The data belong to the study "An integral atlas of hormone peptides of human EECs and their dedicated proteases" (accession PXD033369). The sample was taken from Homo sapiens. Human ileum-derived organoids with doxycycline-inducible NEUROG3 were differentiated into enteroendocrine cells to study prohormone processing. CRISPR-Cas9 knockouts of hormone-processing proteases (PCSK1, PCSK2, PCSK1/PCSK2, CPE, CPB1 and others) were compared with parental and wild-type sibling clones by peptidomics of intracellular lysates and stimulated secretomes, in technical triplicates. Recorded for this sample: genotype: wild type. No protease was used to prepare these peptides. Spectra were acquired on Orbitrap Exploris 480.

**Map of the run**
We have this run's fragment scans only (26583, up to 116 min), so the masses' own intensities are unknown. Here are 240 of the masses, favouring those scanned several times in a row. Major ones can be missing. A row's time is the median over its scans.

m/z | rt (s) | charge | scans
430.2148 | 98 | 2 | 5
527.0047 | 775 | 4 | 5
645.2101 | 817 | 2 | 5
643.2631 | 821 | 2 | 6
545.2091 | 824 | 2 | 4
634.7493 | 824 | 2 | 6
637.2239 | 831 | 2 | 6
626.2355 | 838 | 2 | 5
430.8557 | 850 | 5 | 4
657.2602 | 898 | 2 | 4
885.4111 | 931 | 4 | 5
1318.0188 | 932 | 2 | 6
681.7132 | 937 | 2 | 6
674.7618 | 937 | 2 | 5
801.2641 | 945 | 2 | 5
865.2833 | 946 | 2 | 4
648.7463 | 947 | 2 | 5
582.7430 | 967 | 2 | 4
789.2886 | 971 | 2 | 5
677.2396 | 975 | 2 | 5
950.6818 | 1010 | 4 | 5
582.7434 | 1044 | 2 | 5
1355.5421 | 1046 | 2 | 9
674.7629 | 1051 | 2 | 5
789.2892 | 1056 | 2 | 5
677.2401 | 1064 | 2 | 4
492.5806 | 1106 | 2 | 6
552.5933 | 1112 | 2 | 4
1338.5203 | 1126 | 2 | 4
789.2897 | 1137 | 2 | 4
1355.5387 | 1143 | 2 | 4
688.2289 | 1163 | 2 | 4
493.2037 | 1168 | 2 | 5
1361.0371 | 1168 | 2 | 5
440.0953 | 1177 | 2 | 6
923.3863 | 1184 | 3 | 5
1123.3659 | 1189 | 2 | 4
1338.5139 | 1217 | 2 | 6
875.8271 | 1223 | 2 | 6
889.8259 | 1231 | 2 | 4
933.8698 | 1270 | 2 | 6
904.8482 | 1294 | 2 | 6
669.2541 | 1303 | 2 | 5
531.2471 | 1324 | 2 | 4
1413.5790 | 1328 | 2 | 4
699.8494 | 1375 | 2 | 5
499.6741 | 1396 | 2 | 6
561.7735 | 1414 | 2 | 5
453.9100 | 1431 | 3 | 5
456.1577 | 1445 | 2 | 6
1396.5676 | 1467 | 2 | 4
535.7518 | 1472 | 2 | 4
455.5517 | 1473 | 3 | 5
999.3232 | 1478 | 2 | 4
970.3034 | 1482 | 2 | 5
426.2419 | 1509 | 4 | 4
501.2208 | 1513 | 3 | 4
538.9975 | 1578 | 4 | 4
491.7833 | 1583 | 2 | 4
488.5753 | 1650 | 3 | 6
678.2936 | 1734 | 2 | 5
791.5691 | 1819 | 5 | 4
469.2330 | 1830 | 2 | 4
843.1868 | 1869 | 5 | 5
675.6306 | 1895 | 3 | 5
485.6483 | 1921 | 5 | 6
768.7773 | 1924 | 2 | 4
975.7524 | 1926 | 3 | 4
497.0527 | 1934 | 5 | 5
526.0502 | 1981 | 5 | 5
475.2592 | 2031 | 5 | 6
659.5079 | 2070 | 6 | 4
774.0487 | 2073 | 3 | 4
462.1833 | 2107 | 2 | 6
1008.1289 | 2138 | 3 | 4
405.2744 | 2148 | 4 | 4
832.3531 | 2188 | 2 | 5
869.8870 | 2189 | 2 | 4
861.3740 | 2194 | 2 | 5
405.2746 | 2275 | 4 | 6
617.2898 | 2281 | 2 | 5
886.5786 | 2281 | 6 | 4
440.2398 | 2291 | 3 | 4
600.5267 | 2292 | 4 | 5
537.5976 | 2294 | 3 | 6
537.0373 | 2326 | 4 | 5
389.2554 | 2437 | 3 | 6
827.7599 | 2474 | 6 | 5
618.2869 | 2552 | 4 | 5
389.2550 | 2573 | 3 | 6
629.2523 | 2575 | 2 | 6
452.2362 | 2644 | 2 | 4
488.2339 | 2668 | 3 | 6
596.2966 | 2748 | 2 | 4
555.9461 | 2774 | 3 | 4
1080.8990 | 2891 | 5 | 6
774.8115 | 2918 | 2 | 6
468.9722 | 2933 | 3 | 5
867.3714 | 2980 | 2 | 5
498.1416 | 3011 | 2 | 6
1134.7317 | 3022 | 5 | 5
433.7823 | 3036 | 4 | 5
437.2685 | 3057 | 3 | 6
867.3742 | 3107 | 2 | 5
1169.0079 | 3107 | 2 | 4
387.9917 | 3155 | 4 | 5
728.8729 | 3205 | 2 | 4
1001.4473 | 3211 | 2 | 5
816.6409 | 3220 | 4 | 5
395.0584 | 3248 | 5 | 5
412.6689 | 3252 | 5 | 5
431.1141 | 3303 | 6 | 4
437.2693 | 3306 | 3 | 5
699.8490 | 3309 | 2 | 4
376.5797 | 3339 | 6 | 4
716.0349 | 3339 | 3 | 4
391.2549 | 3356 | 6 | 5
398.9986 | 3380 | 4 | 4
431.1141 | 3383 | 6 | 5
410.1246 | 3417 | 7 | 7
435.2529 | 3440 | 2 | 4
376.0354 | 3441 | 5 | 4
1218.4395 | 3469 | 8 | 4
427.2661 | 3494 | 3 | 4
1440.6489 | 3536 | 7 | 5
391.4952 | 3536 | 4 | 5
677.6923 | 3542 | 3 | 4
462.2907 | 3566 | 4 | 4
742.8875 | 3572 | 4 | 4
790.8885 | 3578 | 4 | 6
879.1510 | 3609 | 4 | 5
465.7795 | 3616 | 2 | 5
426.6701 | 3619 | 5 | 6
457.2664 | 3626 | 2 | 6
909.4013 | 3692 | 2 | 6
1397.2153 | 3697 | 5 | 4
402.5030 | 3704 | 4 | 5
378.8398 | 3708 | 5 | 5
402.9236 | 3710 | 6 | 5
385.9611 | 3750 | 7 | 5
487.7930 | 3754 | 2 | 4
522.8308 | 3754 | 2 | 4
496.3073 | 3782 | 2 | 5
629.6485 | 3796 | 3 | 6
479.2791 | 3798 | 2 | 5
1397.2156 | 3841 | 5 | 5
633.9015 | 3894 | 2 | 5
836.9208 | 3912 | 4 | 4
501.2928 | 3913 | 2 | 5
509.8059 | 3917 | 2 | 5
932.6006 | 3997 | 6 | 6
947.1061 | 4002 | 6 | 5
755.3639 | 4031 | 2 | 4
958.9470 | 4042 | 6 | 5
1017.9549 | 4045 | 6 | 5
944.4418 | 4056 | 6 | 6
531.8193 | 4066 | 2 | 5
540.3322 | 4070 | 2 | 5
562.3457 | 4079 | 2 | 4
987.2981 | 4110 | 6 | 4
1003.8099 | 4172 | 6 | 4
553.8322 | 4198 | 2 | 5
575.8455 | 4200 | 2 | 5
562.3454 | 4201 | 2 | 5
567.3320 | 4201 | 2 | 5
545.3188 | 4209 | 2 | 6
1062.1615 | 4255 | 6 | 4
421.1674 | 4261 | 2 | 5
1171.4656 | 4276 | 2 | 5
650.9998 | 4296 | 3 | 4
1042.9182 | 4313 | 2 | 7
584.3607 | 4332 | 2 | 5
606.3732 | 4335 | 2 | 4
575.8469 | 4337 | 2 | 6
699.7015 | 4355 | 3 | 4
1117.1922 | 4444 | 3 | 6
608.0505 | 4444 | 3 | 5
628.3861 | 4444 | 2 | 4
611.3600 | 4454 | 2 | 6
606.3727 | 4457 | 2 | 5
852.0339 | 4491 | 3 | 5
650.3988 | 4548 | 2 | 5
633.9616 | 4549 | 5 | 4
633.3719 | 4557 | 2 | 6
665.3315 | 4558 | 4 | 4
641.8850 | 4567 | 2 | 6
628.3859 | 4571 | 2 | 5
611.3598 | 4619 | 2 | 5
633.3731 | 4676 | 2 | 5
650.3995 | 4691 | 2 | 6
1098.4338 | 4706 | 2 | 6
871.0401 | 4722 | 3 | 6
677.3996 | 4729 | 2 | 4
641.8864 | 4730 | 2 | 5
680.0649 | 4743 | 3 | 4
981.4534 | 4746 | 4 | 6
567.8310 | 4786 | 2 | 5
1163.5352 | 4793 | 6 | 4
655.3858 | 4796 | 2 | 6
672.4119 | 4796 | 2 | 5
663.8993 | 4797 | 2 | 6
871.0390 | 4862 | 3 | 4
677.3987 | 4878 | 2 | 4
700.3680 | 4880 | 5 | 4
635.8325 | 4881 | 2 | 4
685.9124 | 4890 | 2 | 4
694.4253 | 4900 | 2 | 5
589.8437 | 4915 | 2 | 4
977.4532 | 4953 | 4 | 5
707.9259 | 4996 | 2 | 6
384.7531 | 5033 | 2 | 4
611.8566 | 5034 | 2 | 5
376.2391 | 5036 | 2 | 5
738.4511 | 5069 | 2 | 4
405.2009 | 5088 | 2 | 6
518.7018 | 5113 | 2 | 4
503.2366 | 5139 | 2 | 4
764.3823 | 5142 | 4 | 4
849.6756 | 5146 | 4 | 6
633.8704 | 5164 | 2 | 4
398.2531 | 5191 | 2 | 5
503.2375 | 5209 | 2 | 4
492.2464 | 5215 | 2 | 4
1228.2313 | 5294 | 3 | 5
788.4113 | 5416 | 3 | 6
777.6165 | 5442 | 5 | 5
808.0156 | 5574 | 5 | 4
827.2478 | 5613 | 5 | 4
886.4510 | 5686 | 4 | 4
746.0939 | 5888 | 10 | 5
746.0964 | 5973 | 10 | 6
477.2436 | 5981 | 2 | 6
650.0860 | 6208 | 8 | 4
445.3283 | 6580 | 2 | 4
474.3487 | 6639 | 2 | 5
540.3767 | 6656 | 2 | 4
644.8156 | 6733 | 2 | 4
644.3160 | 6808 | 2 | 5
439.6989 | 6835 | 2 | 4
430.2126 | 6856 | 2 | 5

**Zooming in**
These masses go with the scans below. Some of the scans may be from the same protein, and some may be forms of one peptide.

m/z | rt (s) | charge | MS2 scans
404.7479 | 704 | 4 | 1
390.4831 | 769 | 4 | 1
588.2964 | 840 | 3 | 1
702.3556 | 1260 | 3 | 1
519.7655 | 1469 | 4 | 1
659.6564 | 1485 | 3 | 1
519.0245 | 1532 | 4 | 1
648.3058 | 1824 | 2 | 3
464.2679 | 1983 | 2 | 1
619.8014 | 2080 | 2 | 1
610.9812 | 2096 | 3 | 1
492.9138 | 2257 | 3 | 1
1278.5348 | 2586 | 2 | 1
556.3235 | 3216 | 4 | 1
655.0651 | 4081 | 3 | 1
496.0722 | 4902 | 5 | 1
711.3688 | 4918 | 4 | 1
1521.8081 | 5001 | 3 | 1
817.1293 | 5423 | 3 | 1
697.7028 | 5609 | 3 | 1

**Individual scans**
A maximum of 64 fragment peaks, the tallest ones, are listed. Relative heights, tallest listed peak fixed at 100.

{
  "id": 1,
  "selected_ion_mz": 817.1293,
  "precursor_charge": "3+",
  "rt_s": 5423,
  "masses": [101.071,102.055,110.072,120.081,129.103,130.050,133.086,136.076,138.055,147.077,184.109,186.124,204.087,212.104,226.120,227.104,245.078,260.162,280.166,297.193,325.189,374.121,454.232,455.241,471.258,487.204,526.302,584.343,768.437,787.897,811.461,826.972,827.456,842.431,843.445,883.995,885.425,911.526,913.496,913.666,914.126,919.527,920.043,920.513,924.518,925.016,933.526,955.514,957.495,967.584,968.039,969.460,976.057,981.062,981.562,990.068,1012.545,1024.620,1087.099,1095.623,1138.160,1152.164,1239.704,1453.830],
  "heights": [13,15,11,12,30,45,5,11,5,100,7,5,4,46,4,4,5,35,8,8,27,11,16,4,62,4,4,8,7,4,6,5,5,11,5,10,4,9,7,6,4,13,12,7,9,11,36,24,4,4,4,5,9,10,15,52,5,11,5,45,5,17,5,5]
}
Proposed peptide: DEELNKLLGKVTIAQGGVLPNIQ
Confidence: firm, 99%
From: Histone H2A type 1-D (H2AC7, P20671) (or a close relative)
Peaks accounted for:
101.071 Imm-Q
102.055 Imm-E
130.050 y1-NH3
147.077 y1
184.109 internal-PN-CO
186.124 internal-GK
212.104 internal-PN
245.078 b2
260.162 y2
325.189 internal-LPN
374.121 b3
454.232 y4-NH3
471.258 y4
487.204 b4
584.343 y5
811.461 precursor-NH3+++
826.972 b15++
842.431 b7
883.995 b17++
924.518 b18-H2O++
925.016 b18-NH3++
933.526 b18++
955.514 b8
981.062 b19-H2O++
981.562 b19-NH3++
990.068 b19++
1012.545 b9
1087.099 b21-NH3++
1095.623 b21++
1152.164 b22++
1239.704 b11
1453.830 b13

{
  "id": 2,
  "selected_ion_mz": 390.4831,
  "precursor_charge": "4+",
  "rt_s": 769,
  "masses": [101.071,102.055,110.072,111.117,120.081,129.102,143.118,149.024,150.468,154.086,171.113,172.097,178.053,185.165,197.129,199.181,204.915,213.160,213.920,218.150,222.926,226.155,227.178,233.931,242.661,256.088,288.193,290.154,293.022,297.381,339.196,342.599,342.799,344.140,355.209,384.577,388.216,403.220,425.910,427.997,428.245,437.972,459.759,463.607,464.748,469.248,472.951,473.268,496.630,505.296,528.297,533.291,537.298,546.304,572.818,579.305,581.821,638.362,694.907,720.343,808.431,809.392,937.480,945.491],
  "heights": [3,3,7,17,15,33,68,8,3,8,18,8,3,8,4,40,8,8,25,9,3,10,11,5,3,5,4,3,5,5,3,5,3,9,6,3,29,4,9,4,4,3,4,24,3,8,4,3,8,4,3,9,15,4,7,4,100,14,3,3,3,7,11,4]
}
Proposed peptide: AVLLPKKTESHHKA
Confidence: firm, 99%
From: Histone H2A type 1-D (H2AC7, P20671) (or a close relative)
Peaks accounted for:
102.055 Imm-E
110.072 Imm-H
143.118 a2
171.113 b2
185.165 internal-VL-CO
199.181 internal-LL-CO
213.160 internal-VL
218.150 y2
226.155 internal-PK
227.178 internal-LL
290.154 y5++
355.209 y3
388.216 y10+++
403.220 internal-HHK
425.910 y11+++
463.607 y12+++
469.248 y8++
496.630 y13+++
533.291 y9++
572.818 y10-H2O++
579.305 y5
581.821 y10++
638.362 y11++
694.907 y12++
809.392 y7
937.480 y8

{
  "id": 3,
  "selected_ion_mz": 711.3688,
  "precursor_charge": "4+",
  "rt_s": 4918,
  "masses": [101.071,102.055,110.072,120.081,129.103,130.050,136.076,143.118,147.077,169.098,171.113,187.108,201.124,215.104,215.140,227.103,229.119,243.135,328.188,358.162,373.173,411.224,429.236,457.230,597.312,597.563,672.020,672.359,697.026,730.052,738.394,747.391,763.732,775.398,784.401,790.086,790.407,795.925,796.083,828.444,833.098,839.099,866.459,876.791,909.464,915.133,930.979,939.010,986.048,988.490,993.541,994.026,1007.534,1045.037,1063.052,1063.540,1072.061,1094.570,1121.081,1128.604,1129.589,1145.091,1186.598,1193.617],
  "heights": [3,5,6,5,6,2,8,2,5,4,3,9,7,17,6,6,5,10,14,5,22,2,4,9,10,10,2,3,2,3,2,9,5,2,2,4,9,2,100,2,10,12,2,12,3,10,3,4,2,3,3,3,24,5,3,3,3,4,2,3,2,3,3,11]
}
Proposed peptide: VDLEPTVIDEVRTGTYRQLFHPEQ
Confidence: firm, 99%
From: Tubulin alpha-1B chain (TUBA1B, P68363) (or a close relative)
Peaks accounted for:
101.071 Imm-Q
102.055 Imm-E
110.072 Imm-H
120.081 Imm-F
130.050 y1-NH3
136.076 Imm-Y
147.077 y1
187.108 a2
201.124 internal-TV
215.104 b2
215.140 internal-LE-CO
227.103 internal-EP
229.119 internal-DL
243.135 internal-LE
328.188 b3
358.162 internal-DLE
373.173 y3
429.236 a4
457.230 b4
697.026 y17+++
730.052 y18+++
763.732 y19+++
796.083 y20+++
839.099 y21+++
866.459 y14++
876.791 y22+++
915.133 y23+++
930.979 y15++
988.490 y16++
1045.037 y17++
1094.570 y18++
1145.091 y19++
1193.617 y20++

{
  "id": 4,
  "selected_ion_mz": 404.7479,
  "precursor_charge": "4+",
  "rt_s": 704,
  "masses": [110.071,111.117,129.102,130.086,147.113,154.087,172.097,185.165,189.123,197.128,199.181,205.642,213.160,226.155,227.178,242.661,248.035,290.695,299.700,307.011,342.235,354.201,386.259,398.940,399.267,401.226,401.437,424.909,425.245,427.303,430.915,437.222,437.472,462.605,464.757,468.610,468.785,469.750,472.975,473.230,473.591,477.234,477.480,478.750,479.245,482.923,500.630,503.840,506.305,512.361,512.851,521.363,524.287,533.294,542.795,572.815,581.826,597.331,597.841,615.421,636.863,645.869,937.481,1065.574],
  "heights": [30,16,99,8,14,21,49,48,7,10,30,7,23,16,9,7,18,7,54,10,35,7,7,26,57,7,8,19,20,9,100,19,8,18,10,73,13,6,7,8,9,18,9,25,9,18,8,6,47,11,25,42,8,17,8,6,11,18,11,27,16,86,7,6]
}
Proposed peptide: VLLPKKTESHHKAK
Confidence: firm, 99%
From: Histone H2A type 1-D (H2AC7, P20671) (or a close relative)
Peaks accounted for:
110.071 Imm-H
129.102 y1-H2O
130.086 y1-NH3
147.113 y1
185.165 a2
213.160 b2
354.201 y6++
430.915 y11+++
468.610 y12+++
506.305 y13+++
524.287 y9-H2O++
533.294 y9++
636.863 y11-H2O++
645.869 y11++
937.481 y8
1065.574 y9

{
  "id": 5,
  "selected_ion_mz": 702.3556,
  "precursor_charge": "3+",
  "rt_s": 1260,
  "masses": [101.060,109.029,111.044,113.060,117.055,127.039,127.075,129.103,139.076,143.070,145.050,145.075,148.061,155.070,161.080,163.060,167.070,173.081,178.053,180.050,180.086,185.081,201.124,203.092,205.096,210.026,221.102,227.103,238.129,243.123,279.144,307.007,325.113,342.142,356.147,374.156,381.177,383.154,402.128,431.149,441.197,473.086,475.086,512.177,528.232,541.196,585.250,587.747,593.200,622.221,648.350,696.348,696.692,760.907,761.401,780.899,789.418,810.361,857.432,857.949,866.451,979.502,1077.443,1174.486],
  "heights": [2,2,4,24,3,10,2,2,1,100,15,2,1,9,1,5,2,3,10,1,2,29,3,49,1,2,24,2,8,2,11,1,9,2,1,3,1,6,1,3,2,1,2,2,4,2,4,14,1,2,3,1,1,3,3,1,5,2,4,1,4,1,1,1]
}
Proposed peptide: KVIQGC(+57.02)GNPKVNPQGPGPEE
Confidence: good, 90%
From: Glypican-1 (GPC1, P35052)
Peaks accounted for:
148.061 y1
356.147 y3-H2O
374.156 y3
528.232 y5
585.250 y6
648.350 b12++
696.348 precursor-H2O+++
760.907 b14++
780.899 b15-NH3++
789.418 b15++
810.361 y8
857.432 b8
857.949 b17-NH3++
866.451 b17++
979.502 b19++

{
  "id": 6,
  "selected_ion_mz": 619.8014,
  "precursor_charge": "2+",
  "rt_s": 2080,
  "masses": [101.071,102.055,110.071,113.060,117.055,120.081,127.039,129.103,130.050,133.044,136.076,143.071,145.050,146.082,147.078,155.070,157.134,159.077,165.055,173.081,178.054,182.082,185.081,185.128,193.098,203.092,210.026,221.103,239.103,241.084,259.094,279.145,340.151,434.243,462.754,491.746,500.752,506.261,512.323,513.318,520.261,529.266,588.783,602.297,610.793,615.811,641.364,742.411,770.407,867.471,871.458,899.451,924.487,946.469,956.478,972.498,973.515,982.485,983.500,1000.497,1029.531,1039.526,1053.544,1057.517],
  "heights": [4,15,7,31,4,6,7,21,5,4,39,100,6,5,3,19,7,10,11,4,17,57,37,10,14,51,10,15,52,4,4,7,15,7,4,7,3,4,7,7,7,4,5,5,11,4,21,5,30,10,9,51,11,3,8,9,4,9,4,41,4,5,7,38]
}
Proposed peptide: LRELEEETGY
Confidence: firm, 99%
From: ADP-sugar pyrophosphatase (NUDT5, Q9UKK9)
Peaks accounted for:
102.055 Imm-E
136.076 Imm-Y
159.077 internal-TG
182.082 y1
239.103 y2
241.084 internal-EE-H2O
259.094 internal-EE
340.151 y3
491.746 b8-H2O++
500.752 b8++
512.323 b4
520.261 b9-H2O++
529.266 b9++
610.793 precursor-H2O++
641.364 b5
742.411 a6
770.407 b6
871.458 a7
899.451 b7
972.498 a8
982.485 b8-H2O
1000.497 b8
1057.517 b9

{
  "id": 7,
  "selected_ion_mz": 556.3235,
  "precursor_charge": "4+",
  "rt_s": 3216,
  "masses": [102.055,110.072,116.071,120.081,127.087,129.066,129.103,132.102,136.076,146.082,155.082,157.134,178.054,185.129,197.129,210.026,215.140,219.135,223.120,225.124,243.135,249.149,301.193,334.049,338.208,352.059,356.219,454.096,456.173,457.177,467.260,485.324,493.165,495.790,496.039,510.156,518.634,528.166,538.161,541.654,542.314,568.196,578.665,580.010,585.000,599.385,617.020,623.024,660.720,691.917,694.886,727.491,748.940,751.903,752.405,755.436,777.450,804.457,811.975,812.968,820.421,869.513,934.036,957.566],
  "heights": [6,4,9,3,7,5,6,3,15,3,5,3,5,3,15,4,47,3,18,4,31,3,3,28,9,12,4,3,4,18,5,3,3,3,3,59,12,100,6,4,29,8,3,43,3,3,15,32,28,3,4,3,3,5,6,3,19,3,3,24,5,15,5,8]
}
Proposed peptide: EILELAGNAARDNKKTRIIP
Confidence: firm, 99%
From: Histone H2A type 1-D (H2AC7, P20671) (or a close relative)
Peaks accounted for:
102.055 a1
116.071 y1
129.066 internal-AG
157.134 internal-LA-CO
185.129 internal-LA
215.140 a2
225.124 b2-H2O
243.135 b2
338.208 b3-H2O
356.219 b3
495.790 y18++++
496.039 y18++++ M+1
518.634 y14+++
542.314 y15+++
580.010 y16+++
599.385 y5
623.024 y17+++
660.720 y18+++
691.917 y12++
727.491 y6
748.940 y13++
777.450 y14++
804.457 y15-NH3++
812.968 y15++
869.513 y16++
934.036 y17++

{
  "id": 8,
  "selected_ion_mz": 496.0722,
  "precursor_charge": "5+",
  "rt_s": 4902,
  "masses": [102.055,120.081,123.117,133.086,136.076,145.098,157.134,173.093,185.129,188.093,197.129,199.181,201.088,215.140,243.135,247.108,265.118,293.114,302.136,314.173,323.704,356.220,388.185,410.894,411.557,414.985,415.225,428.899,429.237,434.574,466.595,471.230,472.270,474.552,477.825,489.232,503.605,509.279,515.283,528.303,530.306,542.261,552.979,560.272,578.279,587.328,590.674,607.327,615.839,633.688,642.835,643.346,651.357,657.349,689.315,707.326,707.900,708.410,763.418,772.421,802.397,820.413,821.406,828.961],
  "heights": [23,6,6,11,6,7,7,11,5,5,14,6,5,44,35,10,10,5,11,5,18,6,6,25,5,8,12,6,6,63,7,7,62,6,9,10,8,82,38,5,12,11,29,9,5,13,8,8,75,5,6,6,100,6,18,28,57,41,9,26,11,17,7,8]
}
Proposed peptide: EYLTAEILELAGNAARDNKKTR
Confidence: firm, 99%
From: Histone H2A type 1-D (H2AC7, P20671) (or a close relative)
Peaks accounted for:
102.055 a1
136.076 Imm-Y
145.098 internal-TA-CO
157.134 internal-LA-CO
173.093 internal-TA
185.129 internal-LA
197.129 internal-LT-H2O
201.088 internal-AE
215.140 internal-LT
243.135 internal-EI
265.118 a2
293.114 b2
302.136 internal-TAE
314.173 internal-AEI
323.704 y5++
356.220 internal-EIL
388.185 b3-H2O
410.894 y11+++
434.574 y12+++
472.270 y13+++
489.232 b4-H2O
515.283 y14+++
530.306 y9++
552.979 y15+++
560.272 b5-H2O
578.279 b5
587.328 y10++
590.674 y16+++
607.327 y11-NH3++
615.839 y11++
633.688 y17+++
651.357 y12++
689.315 b6-H2O
707.326 b6
707.900 y13++
763.418 y14-H2O++
772.421 y14++
802.397 b7-H2O
820.413 b7
828.961 y15++

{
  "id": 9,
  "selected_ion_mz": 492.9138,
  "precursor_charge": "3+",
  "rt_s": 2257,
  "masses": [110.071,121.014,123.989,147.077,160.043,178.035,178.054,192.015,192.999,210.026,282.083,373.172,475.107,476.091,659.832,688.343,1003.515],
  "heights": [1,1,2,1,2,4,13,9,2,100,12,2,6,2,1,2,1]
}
Proposed peptide: TGTYRQLFHPEQ
Confidence: good, 90%
From: Tubulin alpha-1B chain (TUBA1B, P68363) (or a close relative)
Peaks accounted for:
110.071 Imm-H
147.077 y1
373.172 y3
659.832 y10++
688.343 y11++

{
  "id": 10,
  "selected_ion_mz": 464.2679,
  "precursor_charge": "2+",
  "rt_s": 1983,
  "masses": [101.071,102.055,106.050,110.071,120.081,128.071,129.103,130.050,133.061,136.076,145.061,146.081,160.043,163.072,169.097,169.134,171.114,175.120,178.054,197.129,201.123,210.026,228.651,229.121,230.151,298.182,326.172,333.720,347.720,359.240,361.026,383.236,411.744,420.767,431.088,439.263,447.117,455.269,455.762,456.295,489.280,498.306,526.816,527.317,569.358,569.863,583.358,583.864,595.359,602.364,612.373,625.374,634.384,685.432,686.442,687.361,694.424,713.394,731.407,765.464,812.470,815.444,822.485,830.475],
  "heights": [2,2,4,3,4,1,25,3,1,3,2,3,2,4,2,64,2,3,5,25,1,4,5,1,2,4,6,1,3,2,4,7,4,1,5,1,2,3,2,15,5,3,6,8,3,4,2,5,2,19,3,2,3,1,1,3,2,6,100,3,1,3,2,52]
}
Proposed peptide: PVLREGLGS
Confidence: good, 95%
From: Cytokine receptor common subunit beta (CSF2RB, P32927)
Peaks accounted for:
102.055 Imm-E
106.050 y1
145.061 y2-H2O
163.072 y2
169.134 a2
171.114 internal-GL
197.129 b2
298.182 b5++
383.236 b7++
411.744 b8++
498.306 internal-VLRE
595.359 b5
713.394 y7-H2O
731.407 y7
765.464 b7
812.470 y8-H2O
822.485 b8
830.475 y8

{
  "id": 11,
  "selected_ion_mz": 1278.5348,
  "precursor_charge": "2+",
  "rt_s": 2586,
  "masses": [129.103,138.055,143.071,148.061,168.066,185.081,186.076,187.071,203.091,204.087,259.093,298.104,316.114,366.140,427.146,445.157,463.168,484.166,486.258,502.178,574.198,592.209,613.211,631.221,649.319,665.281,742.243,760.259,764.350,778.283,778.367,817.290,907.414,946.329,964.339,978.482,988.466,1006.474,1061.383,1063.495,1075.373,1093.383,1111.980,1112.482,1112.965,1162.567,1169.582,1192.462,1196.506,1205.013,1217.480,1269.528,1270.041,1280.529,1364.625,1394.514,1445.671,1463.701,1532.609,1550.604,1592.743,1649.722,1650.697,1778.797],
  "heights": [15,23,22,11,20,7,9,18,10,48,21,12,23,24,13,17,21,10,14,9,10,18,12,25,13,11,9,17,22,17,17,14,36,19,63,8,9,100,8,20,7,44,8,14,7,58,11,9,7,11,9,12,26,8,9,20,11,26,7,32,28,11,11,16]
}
Proposed peptide: LEKDYEEVGVDSVEGEGEEEGEE
Confidence: firm, 99%
From: Tubulin alpha-1B chain (TUBA1B, P68363) (or a close relative)
Peaks accounted for:
148.061 y1
187.071 internal-EG
259.093 y2-H2O
316.114 y3-H2O
445.157 y4-H2O
463.168 y4
486.258 b4
574.198 y5-H2O
592.209 y5
649.319 b5
760.259 y7-H2O
778.283 y7
778.367 b6
907.414 b7
946.329 y9-H2O
964.339 y9
978.482 a8
988.466 b8-H2O
1006.474 b8
1063.495 b9
1075.373 y10-H2O
1093.383 y10
1111.980 b20++
1112.482 b20++ M+1
1162.567 b10
1192.462 y11
1196.506 b22-NH3++
1205.013 b22++
1269.528 precursor-H2O++
1270.041 precursor-NH3++
1364.625 b12
1394.514 y13
1445.671 b13-H2O
1463.701 b13
1532.609 y15-H2O
1550.604 y15
1592.743 b14
1778.797 b16

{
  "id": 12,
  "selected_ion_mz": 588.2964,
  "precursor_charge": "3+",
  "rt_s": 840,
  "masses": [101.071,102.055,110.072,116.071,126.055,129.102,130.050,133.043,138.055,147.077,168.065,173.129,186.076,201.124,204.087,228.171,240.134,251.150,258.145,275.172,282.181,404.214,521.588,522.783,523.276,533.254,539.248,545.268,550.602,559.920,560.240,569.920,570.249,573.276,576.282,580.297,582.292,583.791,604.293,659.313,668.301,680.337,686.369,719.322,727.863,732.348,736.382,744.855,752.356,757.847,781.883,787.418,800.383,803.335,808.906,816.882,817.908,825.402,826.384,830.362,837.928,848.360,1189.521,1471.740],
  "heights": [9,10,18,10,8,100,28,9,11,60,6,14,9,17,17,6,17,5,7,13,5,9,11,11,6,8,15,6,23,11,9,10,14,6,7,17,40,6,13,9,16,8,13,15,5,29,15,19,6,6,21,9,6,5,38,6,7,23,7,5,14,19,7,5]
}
Proposed peptide: LSVKEETKEDAEEKQ
Confidence: firm, 99%
From: Ran-specific GTPase-activating protein (RANBP1, P43487)
Peaks accounted for:
101.071 Imm-Q
102.055 Imm-E
130.050 y1-NH3
147.077 y1
173.129 a2
201.124 b2
228.171 internal-VK
258.145 y2-NH3
275.172 y2
282.181 b3-H2O
404.214 y3
521.588 y13+++
522.783 b9++
533.254 y4
550.602 y14+++
580.297 b10++
582.292 precursor-H2O+++
604.293 y5
668.301 y11++
680.337 b12++
686.369 b6
719.322 y6
732.348 y12++
744.855 b13++
781.883 y13++
787.418 b7
808.906 b14++
816.882 y14-NH3++
825.402 y14++
848.360 y7
1189.521 y10-NH3

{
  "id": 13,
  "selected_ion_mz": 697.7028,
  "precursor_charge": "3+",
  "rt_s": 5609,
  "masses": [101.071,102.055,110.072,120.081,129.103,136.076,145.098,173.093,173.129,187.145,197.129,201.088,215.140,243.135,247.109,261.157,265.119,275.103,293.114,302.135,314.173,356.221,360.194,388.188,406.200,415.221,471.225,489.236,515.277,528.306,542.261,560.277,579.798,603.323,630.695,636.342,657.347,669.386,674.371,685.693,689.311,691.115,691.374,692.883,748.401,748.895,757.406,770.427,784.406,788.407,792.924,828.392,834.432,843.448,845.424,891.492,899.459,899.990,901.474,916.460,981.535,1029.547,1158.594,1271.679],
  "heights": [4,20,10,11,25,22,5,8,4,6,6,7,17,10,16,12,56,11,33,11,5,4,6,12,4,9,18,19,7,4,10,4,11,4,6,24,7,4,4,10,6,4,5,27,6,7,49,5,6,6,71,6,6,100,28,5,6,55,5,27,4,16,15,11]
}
Relative to scan 8, the neutral mass is about 385.24 Da lighter. Recurring here: scan 8's b2. Moved by the same mass, divided by the ion's charge: that scan's y13++ to 515.277 (y10++ here), y14++ to 579.798 (y11++ here), y15++ to 636.342 (y12++ here).
Proposed peptide: EYLTAEILELAGNAARDNK
Confidence: good, 90%
From: Histone H2A type 1-D (H2AC7, P20671) (or a close relative)
Peaks accounted for:
102.055 a1
129.103 y1-H2O
136.076 Imm-Y
145.098 internal-TA-CO
173.093 internal-TA
187.145 internal-LT-CO
197.129 internal-LT-H2O
201.088 internal-AE
215.140 internal-LT
243.135 internal-EI
261.157 y2
265.119 a2
275.103 b2-H2O
293.114 b2
302.135 internal-TAE
314.173 internal-AEI
356.221 internal-EIL
388.188 b3-H2O
406.200 b3
415.221 internal-LTAE
489.236 b4-H2O
515.277 y10++
560.277 b5-H2O
579.798 y11++
603.323 y5
636.342 y12++
689.311 b6-H2O
692.883 y13++
748.401 y14-H2O++
748.895 y14-NH3++
757.406 y14++
784.406 y15-NH3++
788.407 y7
792.924 y15++
828.392 y8-NH3
843.448 y16++
845.424 y8
899.990 y17++
916.460 y9
1029.547 y10
1158.594 y11
1271.679 y12

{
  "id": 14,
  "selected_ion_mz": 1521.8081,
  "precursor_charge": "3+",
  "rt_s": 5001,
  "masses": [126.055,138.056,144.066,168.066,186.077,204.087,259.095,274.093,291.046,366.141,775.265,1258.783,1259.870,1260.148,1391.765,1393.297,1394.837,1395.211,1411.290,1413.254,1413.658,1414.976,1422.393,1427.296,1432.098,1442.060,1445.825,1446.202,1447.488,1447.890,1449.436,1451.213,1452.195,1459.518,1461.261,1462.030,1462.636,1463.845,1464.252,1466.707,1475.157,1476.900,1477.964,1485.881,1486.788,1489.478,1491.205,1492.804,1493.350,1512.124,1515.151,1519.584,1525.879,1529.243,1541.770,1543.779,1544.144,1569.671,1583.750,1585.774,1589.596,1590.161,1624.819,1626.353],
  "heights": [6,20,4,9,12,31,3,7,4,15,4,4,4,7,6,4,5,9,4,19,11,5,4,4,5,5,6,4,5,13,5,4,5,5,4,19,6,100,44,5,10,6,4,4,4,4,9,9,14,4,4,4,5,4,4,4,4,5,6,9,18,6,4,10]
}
Proposed peptide: no reliable match

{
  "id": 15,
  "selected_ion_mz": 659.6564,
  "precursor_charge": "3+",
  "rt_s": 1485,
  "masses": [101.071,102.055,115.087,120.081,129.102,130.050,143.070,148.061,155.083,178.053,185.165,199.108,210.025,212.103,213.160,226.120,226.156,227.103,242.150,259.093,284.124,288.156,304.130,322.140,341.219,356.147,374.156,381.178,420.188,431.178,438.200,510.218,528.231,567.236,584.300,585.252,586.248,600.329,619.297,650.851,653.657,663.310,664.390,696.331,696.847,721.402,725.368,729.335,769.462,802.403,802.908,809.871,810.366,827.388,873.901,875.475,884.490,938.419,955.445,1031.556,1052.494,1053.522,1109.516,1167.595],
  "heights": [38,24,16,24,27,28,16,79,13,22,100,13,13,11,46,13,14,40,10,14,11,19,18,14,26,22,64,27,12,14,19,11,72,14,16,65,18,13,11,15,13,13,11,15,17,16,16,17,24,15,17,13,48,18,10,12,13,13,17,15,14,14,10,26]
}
Against scan 5, the neutral mass is about 128.10 Da lighter. The peaks in common include that scan's y1, y3, y5, y6 and y8. Moved by the same mass, divided by the ion's charge: scan 5's b8 to 729.335 (b7 here), b12++ to 584.300 (b11++ here), b15++ to 725.368 (b14++ here), b17++ to 802.403 (b16++ here).
Proposed peptide: VIQGC(+57.02)GNPKVNPQGPGPEE
Confidence: firm, 99%
From: Glypican-1 (GPC1, P35052)
Peaks accounted for:
101.071 Imm-Q
102.055 Imm-E
130.050 y1-H2O
148.061 y1
155.083 internal-GP
185.165 a2
199.108 internal-PE-CO
212.103 internal-NP
213.160 b2
226.120 internal-PQ
226.156 internal-PK
227.103 internal-PE
242.150 internal-IQ
259.093 y2-H2O
284.124 internal-GPE
341.219 b3
356.147 y3-H2O
374.156 y3
381.178 internal-PGPE
431.178 y4
510.218 y5-H2O
528.231 y5
567.236 y6-H2O
584.300 b11++
585.252 y6
653.657 precursor-H2O+++
725.368 b14++
729.335 b7
802.403 b16++
802.908 b16++ M+1
809.871 y16-H2O++
810.366 y8
873.901 y17-H2O++
1167.595 b11

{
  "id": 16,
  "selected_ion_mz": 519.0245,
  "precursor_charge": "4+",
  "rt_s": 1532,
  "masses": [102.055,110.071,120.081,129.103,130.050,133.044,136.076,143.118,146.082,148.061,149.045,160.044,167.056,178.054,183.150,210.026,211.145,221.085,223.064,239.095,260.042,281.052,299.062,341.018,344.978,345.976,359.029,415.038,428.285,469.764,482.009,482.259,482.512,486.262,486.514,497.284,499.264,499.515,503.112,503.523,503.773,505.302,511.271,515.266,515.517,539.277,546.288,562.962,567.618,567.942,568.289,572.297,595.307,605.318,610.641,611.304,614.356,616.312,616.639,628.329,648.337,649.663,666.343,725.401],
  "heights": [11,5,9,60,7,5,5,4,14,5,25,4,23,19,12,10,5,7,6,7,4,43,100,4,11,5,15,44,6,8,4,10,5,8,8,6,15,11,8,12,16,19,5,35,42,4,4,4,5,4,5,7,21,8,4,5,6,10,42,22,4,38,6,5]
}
Proposed peptide: LANARETPHSPGVEDAPIAK
Confidence: tentative, 60%
Alternative assignments: other [tentative, 40%]
From: LIM domain and actin-binding protein 1 (LIMA1, Q9UHB6), if the peptide is right
Peaks accounted for:
102.055 Imm-E
110.071 Imm-H
129.103 y1-H2O
428.285 y4
539.277 b10++
614.356 y6
616.312 b12++

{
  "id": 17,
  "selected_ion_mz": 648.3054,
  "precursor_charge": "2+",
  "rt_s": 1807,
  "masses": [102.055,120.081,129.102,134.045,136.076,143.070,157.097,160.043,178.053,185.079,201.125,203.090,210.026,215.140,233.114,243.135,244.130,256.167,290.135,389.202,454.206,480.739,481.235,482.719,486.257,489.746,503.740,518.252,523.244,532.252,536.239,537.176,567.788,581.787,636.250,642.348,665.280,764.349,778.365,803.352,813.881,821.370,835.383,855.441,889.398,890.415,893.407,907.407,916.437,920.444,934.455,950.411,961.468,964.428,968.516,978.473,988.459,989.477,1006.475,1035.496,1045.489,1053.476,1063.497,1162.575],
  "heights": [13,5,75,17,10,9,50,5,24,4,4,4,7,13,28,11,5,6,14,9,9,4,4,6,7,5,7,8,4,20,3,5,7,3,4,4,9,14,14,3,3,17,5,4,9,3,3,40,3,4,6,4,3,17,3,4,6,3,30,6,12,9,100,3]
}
Relative to scan 11, this peptide measures about 1260.46 Da lighter. The peaks in common include that scan's b4, b6, b7, b8, b9 and b10.
Proposed peptide: LEKDYEEVGVD
Confidence: firm, 99%
From: Tubulin alpha-1B chain (TUBA1B, P68363) (or a close relative)
Peaks accounted for:
102.055 Imm-E
129.102 internal-VG-CO
134.045 y1
136.076 Imm-Y
157.097 internal-VG
215.140 a2
233.114 y2
243.135 b2
244.130 internal-KD
256.167 internal-VGV
290.135 y3
389.202 y4
454.206 b7++
486.257 b4
503.740 b8++
518.252 y5
523.244 b9-H2O++
532.252 b9++
536.239 internal-EKDY
581.787 b10++
778.365 b6
889.398 b7-H2O
907.407 b7
988.459 b8-H2O
1006.475 b8
1035.496 a9
1045.489 b9-H2O
1053.476 y9
1063.497 b9
1162.575 b10

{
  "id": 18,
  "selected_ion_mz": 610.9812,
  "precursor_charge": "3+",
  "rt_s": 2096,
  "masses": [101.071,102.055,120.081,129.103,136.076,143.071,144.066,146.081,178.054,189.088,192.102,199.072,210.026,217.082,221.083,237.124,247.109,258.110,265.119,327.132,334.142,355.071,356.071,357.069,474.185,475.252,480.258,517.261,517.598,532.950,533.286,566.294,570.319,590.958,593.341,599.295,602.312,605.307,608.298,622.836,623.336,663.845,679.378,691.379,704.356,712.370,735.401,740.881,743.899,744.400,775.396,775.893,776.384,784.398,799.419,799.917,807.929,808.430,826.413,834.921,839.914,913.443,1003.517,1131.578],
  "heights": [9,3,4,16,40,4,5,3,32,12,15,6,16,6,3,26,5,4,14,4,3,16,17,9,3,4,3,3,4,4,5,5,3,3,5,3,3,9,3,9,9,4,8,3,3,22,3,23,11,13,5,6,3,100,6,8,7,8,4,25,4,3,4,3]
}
Proposed peptide: DTQELLQEENRQKLS
Confidence: good, 90%
From: Myosin-9 (MYH9, P35579)
Peaks accounted for:
101.071 Imm-Q
102.055 Imm-E
189.088 a2
199.072 b2-H2O
217.082 b2
327.132 b3-H2O
474.185 b4
566.294 y9++
605.307 precursor-NH3+++
622.836 y10++
623.336 y10++ M+1
679.378 y11++
743.899 y12++
744.400 y12++ M+1
799.419 y13-NH3++
799.917 y13-NH3++ M+1
807.929 y13++
808.430 y13++ M+1
1003.517 y8
1131.578 y9

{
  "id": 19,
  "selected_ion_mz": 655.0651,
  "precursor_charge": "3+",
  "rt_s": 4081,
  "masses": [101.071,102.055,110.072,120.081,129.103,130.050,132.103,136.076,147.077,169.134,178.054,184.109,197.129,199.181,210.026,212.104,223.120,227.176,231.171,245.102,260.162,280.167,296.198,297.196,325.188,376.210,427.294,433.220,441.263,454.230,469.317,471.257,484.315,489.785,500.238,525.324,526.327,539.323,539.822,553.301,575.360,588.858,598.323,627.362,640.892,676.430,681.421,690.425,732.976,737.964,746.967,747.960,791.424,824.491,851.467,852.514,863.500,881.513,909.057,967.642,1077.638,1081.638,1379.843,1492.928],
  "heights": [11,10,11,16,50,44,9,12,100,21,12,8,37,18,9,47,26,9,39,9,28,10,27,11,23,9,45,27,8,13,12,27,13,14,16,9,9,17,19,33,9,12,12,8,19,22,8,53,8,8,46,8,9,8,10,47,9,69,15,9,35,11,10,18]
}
Relative to scan 1, this peptide measures about 486.19 Da lighter. The peaks in common include scan 1's y1, y2 and y4. Moved by the same mass, divided by the ion's charge: scan 1's b8 to 469.317 (b4 here), b13 to 967.642 (b9 here), b17++ to 640.892 (b13++ here), b18++ to 690.425 (b14++ here), b19++ to 746.967 (b15++ here).
Proposed peptide: NKLLGKVTIAQGGVLPNIQ
Confidence: good, 90%
From: Histone H2A type 1-D (H2AC7, P20671) (or a close relative)
Peaks accounted for:
101.071 Imm-Q
130.050 y1-NH3
147.077 y1
260.162 y2
325.188 internal-LPN
454.230 y4-NH3
469.317 b4
471.257 y4
575.360 b11-NH3++
640.892 b13++
681.421 b14-H2O++
690.425 b14++
737.964 b15-H2O++
746.967 b15++
852.514 b17++
909.057 b18++
967.642 b9
1379.843 b14
1492.928 b15

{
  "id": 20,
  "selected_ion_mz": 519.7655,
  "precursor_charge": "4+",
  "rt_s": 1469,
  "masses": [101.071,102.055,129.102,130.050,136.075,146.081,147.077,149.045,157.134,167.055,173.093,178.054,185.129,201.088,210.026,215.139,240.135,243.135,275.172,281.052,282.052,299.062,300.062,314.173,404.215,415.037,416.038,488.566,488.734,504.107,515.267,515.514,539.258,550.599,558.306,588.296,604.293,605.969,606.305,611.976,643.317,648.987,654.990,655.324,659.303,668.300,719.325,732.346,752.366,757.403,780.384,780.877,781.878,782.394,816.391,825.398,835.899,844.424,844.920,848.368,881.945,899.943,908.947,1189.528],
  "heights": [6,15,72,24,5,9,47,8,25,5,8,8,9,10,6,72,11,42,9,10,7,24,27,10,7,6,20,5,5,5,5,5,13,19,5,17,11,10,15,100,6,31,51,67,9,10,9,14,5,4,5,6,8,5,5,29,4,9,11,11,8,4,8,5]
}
Against scan 12, this peptide measures about 313.17 Da heavier. The peaks in common include scan 12's y5, y6, y7, y11++, y12++, y13++, y14++ and y14+++.
Proposed peptide: LEALSVKEETKEDAEEKQ
Confidence: firm, 99%
From: Ran-specific GTPase-activating protein (RANBP1, P43487)
Peaks accounted for:
101.071 Imm-Q
102.055 Imm-E
130.050 y1-NH3
147.077 y1
157.134 internal-AL-CO
173.093 internal-EA-CO
185.129 internal-AL
201.088 internal-EA
215.139 a2
243.135 b2
275.172 y2
314.173 b3
404.215 y3
488.566 y12+++
488.734 y8++
515.267 b14+++
515.514 precursor-NH3++++
539.258 y9++
550.599 y14+++
588.296 y15+++
604.293 y5
611.976 y16+++
654.990 y17+++
655.324 y17+++ M+1
668.300 y11++
719.325 y6
732.346 y12++
781.878 y13++
816.391 y14-H2O++
825.398 y14++
848.368 y7
881.945 y15++
908.947 y16-NH3++
1189.528 y10-NH3

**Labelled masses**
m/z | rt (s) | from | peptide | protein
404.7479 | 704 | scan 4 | VLLPKKTESHHKAK | H2AC7 (or a close relative)
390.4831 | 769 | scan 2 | AVLLPKKTESHHKA | H2AC7 (or a close relative)
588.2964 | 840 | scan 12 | LSVKEETKEDAEEKQ | RANBP1
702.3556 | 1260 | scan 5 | KVIQGC(+57.02)GNPKVNPQGPGPEE | GPC1
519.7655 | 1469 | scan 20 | LEALSVKEETKEDAEEKQ | RANBP1
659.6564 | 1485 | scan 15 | VIQGC(+57.02)GNPKVNPQGPGPEE | GPC1
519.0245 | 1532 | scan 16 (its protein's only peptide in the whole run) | LANARETPHSPGVEDAPIAK (uncertain) | LIMA1, if the peptide is right (rests on one peptide)
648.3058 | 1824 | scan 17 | LEKDYEEVGVD | TUBA1B (or a close relative)
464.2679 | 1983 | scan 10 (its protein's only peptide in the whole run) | PVLREGLGS | CSF2RB (rests on one peptide)
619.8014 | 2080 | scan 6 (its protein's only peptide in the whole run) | LRELEEETGY | NUDT5 (rests on one peptide)
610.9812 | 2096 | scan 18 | DTQELLQEENRQKLS | MYH9
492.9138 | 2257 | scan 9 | TGTYRQLFHPEQ | TUBA1B (or a close relative)
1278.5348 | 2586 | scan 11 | LEKDYEEVGVDSVEGEGEEEGEE | TUBA1B (or a close relative)
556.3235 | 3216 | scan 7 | EILELAGNAARDNKKTRIIP | H2AC7 (or a close relative)
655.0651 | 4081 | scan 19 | NKLLGKVTIAQGGVLPNIQ | H2AC7 (or a close relative)
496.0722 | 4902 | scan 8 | EYLTAEILELAGNAARDNKKTR | H2AC7 (or a close relative)
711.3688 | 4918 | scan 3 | VDLEPTVIDEVRTGTYRQLFHPEQ | TUBA1B (or a close relative)
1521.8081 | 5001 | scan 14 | unknown | -
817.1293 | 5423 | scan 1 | DEELNKLLGKVTIAQGGVLPNIQ | H2AC7 (or a close relative)
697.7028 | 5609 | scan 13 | EYLTAEILELAGNAARDNK | H2AC7 (or a close relative)

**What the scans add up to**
- Scans 1, 2, 4, 7, 8, 13 and 19: 7 peptides of Histone H2A type 1-D (H2AC7, P20671). These scans cover residues 57-81 and 91-128 of its 130 residues. Each could also come from a close relative.
- Scans 3, 9, 11 and 17: 4 peptides of Tubulin alpha-1B chain (TUBA1B, P68363). These scans cover residues 68-91 and 428-450 of its 451 residues. Each could also come from a close relative.
- Scans 5 and 15: 2 peptides of Glypican-1 (GPC1, P35052). These scans cover residues 338-357 of its 558 residues.
- Scans 12 and 20: 2 peptides of Ran-specific GTPase-activating protein (RANBP1, P43487). These scans cover residues 184-201 of its 201 residues.